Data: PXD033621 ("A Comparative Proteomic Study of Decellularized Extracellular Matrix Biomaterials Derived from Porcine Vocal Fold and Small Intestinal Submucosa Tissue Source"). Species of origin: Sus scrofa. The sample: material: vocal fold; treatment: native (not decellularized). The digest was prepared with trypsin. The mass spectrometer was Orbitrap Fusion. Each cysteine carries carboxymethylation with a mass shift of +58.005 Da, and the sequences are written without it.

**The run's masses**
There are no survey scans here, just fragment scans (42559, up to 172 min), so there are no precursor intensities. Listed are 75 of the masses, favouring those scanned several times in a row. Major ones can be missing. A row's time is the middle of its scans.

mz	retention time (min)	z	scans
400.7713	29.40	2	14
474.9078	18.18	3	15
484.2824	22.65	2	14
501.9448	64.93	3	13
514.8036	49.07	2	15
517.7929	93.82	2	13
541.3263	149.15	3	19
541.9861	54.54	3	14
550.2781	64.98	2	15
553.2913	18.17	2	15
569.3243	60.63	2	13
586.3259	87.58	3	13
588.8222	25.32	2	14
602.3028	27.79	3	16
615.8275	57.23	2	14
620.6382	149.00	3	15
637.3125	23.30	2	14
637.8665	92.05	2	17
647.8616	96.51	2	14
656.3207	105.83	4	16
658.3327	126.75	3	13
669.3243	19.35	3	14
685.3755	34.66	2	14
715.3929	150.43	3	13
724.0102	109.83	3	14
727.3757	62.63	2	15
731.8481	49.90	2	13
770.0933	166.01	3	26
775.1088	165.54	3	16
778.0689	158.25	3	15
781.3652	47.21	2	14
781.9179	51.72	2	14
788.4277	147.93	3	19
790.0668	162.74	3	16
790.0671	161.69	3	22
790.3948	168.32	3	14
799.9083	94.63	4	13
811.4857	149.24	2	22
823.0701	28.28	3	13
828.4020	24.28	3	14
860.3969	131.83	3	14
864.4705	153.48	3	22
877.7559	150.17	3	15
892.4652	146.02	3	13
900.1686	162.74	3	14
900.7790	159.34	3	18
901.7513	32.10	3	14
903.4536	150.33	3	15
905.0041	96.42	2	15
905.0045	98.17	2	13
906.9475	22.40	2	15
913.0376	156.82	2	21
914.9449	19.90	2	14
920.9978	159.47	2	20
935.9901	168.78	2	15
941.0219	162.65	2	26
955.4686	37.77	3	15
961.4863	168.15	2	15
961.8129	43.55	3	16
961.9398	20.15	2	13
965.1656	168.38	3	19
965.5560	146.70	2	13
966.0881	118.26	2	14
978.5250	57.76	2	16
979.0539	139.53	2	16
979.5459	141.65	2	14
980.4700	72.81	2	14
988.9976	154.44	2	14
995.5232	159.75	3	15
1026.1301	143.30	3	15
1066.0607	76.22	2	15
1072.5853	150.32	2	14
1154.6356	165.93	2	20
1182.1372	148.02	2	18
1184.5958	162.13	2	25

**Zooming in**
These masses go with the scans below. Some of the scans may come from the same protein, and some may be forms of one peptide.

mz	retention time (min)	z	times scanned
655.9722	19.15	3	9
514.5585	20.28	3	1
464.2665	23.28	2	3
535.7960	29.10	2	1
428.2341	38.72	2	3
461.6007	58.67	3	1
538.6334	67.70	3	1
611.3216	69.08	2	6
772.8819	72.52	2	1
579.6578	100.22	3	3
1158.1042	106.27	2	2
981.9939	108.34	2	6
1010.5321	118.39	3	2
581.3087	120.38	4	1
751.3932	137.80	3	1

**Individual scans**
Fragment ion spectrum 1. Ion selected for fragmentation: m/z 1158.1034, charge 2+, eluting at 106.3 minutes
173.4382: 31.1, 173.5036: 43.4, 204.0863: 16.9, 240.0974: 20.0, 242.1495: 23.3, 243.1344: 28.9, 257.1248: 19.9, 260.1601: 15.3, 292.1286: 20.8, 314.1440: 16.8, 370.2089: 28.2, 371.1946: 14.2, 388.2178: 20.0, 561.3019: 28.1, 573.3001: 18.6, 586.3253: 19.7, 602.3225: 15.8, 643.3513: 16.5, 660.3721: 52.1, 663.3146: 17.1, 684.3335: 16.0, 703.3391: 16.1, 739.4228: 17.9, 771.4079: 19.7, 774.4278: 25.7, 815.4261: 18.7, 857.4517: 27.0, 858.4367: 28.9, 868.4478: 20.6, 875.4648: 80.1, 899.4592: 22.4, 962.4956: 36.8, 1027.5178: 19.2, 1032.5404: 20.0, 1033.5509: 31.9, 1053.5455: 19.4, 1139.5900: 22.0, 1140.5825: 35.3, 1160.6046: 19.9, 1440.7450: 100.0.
Assignments:
1440.75	y13
875.46	b8
660.37	b6
962.50	y8
1140.58	b11-17
243.13	y2-17
858.44	b8-17
370.21	y3-18
561.30	b5
857.45	b8-18
242.15	y2-18
1139.59	b11-18
292.13	internal YQ
388.22	y3
257.12	internal QQ
586.33	internal PVFLE
815.43	y7
573.30	y5
314.14	internal GQQ
643.35	b6-17
684.33	y6-18
260.16	y2
371.19	y3-17
Proposed sequence: VIYQGVNTPGQPVFLEGQQQL
Estimated confidence: fairly confident, 90%
Source protein: Myosin-binding protein C, slow-type (MYBPC1, A0A4X1T308)

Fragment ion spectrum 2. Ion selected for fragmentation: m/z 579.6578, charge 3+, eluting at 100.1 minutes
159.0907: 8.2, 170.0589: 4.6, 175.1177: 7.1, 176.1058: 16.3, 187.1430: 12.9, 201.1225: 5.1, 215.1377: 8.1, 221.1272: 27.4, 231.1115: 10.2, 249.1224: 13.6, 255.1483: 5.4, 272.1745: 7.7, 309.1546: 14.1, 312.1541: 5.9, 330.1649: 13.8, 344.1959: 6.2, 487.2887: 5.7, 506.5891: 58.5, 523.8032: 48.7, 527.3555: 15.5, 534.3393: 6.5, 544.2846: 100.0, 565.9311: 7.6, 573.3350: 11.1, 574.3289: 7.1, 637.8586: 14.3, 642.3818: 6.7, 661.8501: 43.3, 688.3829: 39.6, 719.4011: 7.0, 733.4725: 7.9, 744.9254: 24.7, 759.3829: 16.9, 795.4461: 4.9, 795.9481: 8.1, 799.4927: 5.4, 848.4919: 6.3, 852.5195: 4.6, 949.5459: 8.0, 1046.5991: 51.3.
Assignments:
1046.60	y9
523.80	y9^2+
688.38	y12^2+
221.13	a2
744.93	y13^2+
637.86	y11^2+
330.16	internal ITD
249.12	b2
187.14	internal TI-28
231.11	b2-18
215.14	internal TI
795.95	y14^2+ isotope
949.55	y8
733.47	y6
175.12	y1
534.34	y4
848.49	y7
344.20	b3-18
312.15	internal ITD-18
795.45	y14^2+
Proposed sequence: FTITDLPTDAKIFVR
Estimated confidence: confident, 99%
Source protein: Myosin-binding protein C, slow-type (MYBPC1, A0A4X1T308)

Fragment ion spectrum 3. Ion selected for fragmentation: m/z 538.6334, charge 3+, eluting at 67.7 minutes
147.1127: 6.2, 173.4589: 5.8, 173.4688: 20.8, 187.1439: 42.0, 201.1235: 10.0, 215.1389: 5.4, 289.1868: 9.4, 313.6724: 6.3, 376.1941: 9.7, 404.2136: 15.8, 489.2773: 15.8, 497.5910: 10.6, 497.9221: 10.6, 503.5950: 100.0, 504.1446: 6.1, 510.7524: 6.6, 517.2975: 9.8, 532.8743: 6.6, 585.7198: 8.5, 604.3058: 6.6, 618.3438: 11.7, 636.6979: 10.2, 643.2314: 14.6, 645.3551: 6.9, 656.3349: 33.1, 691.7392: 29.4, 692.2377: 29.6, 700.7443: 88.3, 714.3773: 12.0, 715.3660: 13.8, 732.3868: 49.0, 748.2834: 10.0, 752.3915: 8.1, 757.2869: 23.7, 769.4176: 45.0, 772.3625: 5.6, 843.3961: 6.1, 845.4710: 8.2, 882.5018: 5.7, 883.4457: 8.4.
Assignments:
732.39	y7
769.42	b7
656.33	b6
404.21	y4
715.37	y7-17
714.38	y7-18
618.34	y6
201.12	y2-17
517.30	y5
289.19	y3
845.47	y8
752.39	b7-17
147.11	y1
882.50	b8
Proposed sequence: KNNLGELINTLN(+0.98)AAK
Estimated confidence: confident, 99%
Source protein: Triosephosphate isomerase (TPI1, Q29371)

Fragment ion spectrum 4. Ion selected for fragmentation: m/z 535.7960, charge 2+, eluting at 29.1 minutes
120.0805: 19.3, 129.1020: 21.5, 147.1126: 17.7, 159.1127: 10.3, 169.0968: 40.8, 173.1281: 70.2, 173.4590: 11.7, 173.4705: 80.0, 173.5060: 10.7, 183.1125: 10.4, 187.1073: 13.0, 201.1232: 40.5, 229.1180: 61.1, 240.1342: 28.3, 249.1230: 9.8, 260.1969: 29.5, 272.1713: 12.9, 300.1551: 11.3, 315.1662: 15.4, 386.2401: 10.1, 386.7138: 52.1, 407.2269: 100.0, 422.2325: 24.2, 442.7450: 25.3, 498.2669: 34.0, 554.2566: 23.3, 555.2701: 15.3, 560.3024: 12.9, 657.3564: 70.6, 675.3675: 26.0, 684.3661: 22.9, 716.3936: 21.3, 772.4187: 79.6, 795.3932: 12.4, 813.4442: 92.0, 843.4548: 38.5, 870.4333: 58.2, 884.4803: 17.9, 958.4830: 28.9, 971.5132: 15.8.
Assignments:
407.23	y8^2+
813.44	y8
169.10	b2-18
260.20	y2
240.13	b3-18
442.75	y9^2+
554.26	internal PGVQGD
129.10	y1-18
716.39	y7
884.48	y9
147.11	y1
971.51	y10
187.11	b2
560.30	y5
159.11	a2
Proposed sequence: VSAPGVQGDLK
Estimated confidence: confident, 99%
Source protein: AHNAK nucleoprotein (AHNAK, A0ABB5UP96)

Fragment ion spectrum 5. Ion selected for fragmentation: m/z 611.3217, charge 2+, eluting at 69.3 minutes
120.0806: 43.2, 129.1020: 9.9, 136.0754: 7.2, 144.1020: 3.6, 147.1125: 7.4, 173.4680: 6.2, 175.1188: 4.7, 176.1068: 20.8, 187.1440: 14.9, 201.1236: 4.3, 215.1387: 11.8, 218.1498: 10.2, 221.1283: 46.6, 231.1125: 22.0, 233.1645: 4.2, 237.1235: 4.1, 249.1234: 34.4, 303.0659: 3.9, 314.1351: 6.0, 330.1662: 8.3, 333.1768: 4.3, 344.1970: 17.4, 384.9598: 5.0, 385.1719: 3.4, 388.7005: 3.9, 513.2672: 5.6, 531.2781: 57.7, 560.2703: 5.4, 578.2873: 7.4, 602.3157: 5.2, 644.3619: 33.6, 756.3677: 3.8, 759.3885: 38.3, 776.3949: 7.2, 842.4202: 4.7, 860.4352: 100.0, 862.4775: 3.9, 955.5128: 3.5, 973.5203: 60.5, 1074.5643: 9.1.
Against scan 2, this peptide measures about 515.32 Da lighter. Shared peaks include that scan's b2. Moved by the same mass: that scan's y6 to 218.15 (y2 here), y7 to 333.18 (y3 here), y9 to 531.28 (y5 here).
Assignments:
860.44	y8
973.52	y9
531.28	y5
221.13	a2
120.08	F immonium
759.39	y7
249.12	b2
644.36	y6
231.11	b2-18
344.20	b3-18
187.14	internal TI-28
215.14	internal TI
218.15	y2
129.10	y1-18
1074.56	y10
330.17	internal ITD
147.11	y1
578.29	b5
314.14	internal PTD
513.27	y5-18
560.27	b5-18
602.32	p-18^2+
842.42	y8-18
333.18	y3
201.12	y2-17
955.51	y9-18
385.17	internal PTDA
Proposed sequence: FTITDLPTDAK
Estimated confidence: confident, 99%
Source protein: Myosin-binding protein C, slow-type (MYBPC1, A0A4X1T308)

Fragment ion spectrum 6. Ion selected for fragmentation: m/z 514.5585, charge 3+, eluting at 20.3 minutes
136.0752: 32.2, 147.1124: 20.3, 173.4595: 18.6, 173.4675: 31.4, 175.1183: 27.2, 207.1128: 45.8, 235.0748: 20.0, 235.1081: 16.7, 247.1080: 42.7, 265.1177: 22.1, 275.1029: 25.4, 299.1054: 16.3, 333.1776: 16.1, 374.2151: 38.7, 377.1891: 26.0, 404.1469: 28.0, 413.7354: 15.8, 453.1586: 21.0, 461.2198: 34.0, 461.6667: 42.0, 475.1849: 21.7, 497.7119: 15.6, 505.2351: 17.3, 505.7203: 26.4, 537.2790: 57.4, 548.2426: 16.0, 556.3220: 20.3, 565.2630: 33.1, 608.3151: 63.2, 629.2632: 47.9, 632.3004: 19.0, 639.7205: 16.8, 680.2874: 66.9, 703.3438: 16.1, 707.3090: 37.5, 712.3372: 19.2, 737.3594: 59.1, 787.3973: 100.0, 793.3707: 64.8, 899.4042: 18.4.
Assignments:
629.26	y10^2+
707.31	y12^2+
505.72	y8-17^2+
147.11	y1
899.40	y7
505.24	y8-18^2+
333.18	y3
Proposed sequence: GAGVDDQENWHEGK
Estimated confidence: fairly confident, 90%
Source protein: Cytosol aminopeptidase (LAP3, P28839)

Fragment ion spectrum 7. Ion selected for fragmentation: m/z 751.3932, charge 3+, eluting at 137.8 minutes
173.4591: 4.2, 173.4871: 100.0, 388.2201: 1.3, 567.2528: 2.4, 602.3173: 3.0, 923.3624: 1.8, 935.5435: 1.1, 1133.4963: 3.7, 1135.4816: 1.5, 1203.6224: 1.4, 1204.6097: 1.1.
Assignments:
1133.50	y10
567.25	y10^2+
923.36	y8
388.22	y4
Proposed sequence: LDLPINLVGLAPLCENMPSGK
Estimated confidence: tentative, 60%
Source protein: Cytosol aminopeptidase (LAP3, P28839), if the peptide is right

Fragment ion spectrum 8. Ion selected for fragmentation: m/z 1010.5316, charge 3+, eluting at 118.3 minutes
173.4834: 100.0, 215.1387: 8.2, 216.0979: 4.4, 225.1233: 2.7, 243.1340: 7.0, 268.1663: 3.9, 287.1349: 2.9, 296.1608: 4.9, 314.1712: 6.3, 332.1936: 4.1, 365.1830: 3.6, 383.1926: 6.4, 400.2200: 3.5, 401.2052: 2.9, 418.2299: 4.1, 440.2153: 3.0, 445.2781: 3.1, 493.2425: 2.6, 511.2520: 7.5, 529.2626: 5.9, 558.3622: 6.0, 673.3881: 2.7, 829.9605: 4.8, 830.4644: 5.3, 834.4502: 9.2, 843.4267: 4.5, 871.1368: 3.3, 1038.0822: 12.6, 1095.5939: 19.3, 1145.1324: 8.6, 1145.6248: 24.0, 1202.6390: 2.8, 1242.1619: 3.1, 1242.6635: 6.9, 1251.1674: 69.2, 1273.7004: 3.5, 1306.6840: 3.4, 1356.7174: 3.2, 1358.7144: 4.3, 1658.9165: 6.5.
Assignments:
1251.17	y24^2+
1145.62	y10
1095.59	y21^2+
1038.08	y20^2+
1145.13	y22^2+
215.14	a2
511.25	b5-18
243.13	b2
1242.66	y24-17^2+
1658.92	y16
383.19	b4-18
314.17	b3
558.36	y5
529.26	b5
830.46	y16^2+ isotope
296.16	b3-18
829.96	y16^2+
216.10	internal SQ
1358.71	y26^2+
332.19	y3
400.22	internal LASQ
1306.68	y25-17^2+
445.28	y4
1242.16	y24-18^2+
440.22	internal QPDV
287.13	internal ASQ
401.21	b4
1202.64	y23^2+
225.12	b2-18
673.39	y6
Proposed sequence: ELASQPDVDGFLVGGASLKPEFVDIINAK
Estimated confidence: confident, 99%
Source protein: a variant or close relative of Triosephosphate isomerase (TPI1, Q29371)

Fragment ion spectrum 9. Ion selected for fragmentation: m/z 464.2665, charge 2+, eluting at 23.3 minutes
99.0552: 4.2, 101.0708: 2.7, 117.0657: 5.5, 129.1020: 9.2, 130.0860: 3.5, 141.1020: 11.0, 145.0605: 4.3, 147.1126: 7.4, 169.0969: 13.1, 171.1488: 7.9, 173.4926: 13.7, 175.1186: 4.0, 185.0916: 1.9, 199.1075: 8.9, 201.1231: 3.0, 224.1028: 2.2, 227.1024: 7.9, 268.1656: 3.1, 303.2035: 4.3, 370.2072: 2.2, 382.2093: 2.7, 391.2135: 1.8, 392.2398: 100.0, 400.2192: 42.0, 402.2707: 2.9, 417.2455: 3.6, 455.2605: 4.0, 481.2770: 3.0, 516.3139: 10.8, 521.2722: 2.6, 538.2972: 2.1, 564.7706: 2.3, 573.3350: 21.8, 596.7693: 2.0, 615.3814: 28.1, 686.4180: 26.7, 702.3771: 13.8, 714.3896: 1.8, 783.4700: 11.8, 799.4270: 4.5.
Assignments:
392.24	y8^2+
615.38	y6
686.42	y7
169.10	internal PA
783.47	y8
141.10	internal PA-28
516.31	y5
129.10	y1-18
147.11	y1
117.07	a2
303.20	y3
145.06	b2
455.26	p-18^2+
130.09	y1-17
268.17	internal PAV
481.28	internal PAVNV
402.27	y4
382.21	internal PAVN
224.10	b3-18
370.21	internal VNVG
538.30	internal PAVNVG
185.09	internal SP
Proposed sequence: GSPAVNVGVK
Estimated confidence: confident, 99%
Source protein: Transthyretin (TTR, P50390)
Another precursor seems to contribute: GAPEGVIER (2+), giving y1 175.12, y3 417.25, y5 573.34, y6 702.38, y7 799.43

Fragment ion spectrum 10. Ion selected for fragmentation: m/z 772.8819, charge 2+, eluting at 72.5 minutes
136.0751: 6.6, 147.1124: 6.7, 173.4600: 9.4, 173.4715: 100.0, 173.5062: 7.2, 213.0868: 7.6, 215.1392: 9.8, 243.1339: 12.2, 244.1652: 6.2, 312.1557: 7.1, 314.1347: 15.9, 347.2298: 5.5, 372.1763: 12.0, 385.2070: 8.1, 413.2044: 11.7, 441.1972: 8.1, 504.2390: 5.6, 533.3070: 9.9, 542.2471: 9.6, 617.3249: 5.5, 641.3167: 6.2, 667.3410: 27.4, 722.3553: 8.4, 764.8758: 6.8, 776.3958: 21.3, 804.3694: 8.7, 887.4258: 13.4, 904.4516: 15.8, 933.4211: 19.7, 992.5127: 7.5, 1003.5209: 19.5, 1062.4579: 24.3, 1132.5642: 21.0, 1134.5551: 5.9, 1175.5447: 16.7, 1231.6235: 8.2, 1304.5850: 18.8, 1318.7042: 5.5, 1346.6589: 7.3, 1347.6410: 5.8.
Assignments:
776.40	y7
1132.56	y10
1003.52	y9
314.13	b3
904.45	y8
887.43	y8-17
413.20	b4
533.31	y4
542.25	b5
722.36	y13^2+
1231.62	y11
385.21	a4
441.20	internal PDVE
1346.66	y12
312.16	internal PDV
147.11	y1
641.32	b6
347.23	y3
Proposed sequence: TPDVEVQGADWSLK
Estimated confidence: confident, 99%
Source protein: AHNAK nucleoprotein (AHNAK, A0ABB5UP96)

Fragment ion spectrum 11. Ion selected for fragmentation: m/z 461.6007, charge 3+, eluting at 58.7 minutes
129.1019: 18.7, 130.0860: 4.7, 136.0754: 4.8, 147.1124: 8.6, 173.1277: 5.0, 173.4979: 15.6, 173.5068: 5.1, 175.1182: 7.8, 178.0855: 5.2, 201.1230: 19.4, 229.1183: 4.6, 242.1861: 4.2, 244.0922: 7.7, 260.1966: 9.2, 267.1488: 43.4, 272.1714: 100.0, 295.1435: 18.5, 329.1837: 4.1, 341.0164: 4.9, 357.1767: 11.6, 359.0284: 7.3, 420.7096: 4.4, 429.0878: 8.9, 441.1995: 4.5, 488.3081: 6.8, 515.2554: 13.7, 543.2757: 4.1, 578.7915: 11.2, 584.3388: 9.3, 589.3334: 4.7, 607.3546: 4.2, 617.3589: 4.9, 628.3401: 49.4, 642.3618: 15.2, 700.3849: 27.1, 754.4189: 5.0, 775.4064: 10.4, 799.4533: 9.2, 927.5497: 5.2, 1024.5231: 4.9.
Assignments:
700.38	y6
129.10	a2
642.36	y12^2+
357.18	internal GGEI
584.34	b6
260.20	y2
799.45	y7
147.11	y1
244.09	internal GGE
488.31	y4
927.55	y8
130.09	y1-17
441.20	internal PDVE
242.19	y2-18
Proposed sequence: VGGEIKVPDVELK
Estimated confidence: confident, 99%
Source protein: AHNAK nucleoprotein (AHNAK, A0ABB5UP96)

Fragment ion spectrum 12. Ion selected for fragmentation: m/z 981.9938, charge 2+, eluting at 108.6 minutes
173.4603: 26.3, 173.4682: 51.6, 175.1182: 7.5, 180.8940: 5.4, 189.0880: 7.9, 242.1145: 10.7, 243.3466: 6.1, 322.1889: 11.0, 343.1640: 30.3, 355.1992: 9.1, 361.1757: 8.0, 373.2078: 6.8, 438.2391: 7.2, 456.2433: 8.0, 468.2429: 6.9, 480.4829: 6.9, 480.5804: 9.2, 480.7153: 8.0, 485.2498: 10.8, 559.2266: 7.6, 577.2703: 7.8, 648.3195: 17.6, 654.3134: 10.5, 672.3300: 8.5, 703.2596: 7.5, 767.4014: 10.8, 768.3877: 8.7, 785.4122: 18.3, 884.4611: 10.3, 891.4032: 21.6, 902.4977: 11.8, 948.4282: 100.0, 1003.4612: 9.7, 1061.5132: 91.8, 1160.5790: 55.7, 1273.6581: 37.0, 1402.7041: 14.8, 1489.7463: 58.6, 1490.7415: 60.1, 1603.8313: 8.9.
Assignments:
948.43	y7
1061.51	y8
1490.74	y12 isotope
1489.75	y12
1160.58	y9
1273.66	y10
343.16	b4-18
891.40	y6
785.41	b8-18
648.32	y4
1402.70	y11
902.50	b9
322.19	y2
485.25	y3
242.11	b3-18
884.46	b9-18
672.33	b7-18
456.24	b5-18
361.18	b4
189.09	b2
175.12	y1
373.21	internal SATI
Proposed sequence: TSATISELVIGNEYYFR
Estimated confidence: confident, 99%
Source protein: Myosin-binding protein C, slow-type (MYBPC1, A0A4X1T308)

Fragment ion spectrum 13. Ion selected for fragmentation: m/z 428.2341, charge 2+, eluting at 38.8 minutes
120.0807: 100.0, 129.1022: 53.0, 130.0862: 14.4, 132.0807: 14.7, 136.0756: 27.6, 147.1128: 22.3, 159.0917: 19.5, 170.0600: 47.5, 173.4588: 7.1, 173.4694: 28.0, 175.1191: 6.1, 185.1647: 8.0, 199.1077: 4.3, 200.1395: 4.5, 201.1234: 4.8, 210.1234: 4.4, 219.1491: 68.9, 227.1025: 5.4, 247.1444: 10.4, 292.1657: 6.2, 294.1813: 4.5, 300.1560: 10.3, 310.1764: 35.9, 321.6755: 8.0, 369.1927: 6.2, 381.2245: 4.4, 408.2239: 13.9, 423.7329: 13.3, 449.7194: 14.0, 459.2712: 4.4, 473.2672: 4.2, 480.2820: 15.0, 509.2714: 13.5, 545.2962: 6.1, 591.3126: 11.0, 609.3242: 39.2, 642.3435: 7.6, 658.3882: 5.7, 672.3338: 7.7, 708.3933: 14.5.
Assignments:
120.08	F immonium
219.15	a2
129.10	y1-18
609.32	y5
310.18	y2
136.08	Y immonium
147.11	y1
480.28	y4
708.39	y6
130.09	y1-17
591.31	y5-18
247.14	b2
300.16	internal EGI
292.17	y2-18
Proposed sequence: FVEGIYK
Estimated confidence: confident, 98%
Source protein: Transthyretin (TTR, P50390)

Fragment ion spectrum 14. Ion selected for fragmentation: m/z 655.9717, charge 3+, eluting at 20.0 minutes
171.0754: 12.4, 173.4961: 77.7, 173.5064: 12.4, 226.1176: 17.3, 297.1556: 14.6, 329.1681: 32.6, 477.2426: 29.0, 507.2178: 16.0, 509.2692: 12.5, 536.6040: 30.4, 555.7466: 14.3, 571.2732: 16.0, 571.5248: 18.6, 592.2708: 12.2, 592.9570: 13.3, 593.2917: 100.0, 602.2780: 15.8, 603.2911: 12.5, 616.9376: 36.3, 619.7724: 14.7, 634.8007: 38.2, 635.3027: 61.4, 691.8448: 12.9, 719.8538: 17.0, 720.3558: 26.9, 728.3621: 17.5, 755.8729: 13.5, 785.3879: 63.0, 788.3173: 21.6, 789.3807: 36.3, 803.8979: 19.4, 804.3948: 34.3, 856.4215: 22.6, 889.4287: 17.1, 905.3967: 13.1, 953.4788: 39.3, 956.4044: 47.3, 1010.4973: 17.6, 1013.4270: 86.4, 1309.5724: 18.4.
Assignments: -
Proposed sequence: none found

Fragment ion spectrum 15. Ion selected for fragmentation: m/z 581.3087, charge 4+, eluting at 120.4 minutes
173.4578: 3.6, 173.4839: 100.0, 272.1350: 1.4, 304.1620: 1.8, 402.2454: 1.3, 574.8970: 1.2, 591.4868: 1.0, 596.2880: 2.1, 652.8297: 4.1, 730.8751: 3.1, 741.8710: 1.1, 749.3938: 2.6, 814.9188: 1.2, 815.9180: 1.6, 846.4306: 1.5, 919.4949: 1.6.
Assignments:
652.83	y11^2+
730.88	y13^2+
749.39	b8
596.29	y10^2+
304.16	y2
919.49	b10
846.43	y7
Proposed sequence: VAHALAEGLGVIACIGEKLDER
Estimated confidence: fairly confident, 90%
Source protein: Triosephosphate isomerase (TPI1, Q29371)

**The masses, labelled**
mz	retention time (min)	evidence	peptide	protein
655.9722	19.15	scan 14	unassigned	-
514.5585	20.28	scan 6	GAGVDDQENWHEGK	LAP3
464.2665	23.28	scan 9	GSPAVNVGVK	TTR
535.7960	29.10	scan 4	VSAPGVQGDLK	AHNAK
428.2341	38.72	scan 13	FVEGIYK	TTR
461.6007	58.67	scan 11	VGGEIKVPDVELK	AHNAK
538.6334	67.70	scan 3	KNNLGELINTLN(+0.98)AAK	TPI1
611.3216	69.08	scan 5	FTITDLPTDAK	MYBPC1
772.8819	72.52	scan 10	TPDVEVQGADWSLK	AHNAK
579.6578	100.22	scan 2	FTITDLPTDAKIFVR	MYBPC1
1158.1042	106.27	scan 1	VIYQGVNTPGQPVFLEGQQQL	MYBPC1
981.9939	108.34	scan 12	TSATISELVIGNEYYFR	MYBPC1
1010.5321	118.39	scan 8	ELASQPDVDGFLVGGASLKPEFVDIINAK	a variant or close relative of TPI1
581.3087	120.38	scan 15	VAHALAEGLGVIACIGEKLDER	TPI1
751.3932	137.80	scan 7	LDLPINLVGLAPLCENMPSGK (uncertain)	LAP3, if the peptide is right

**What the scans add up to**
- Scans 1, 2, 5 and 12: 4 peptides of Myosin-binding protein C, slow-type (MYBPC1, A0A4X1T308). These scans cover residues 870-884, 1063-1079 and 1213-1233 of its 1233 residues.
- Scans 3, 8 and 15: 3 peptides of Triosephosphate isomerase (TPI1, Q29371) or of its close relatives.
- Scans 4, 10 and 11: 3 peptides of AHNAK nucleoprotein (AHNAK, A0ABB5UP96). These scans cover residues 520-530, 842-854 and 1111-1124 of its 6127 residues.
- Scans 9 and 13: 2 peptides of Transthyretin (TTR, P50390). These scans cover residues 42-51 and 84-90 of its 150 residues.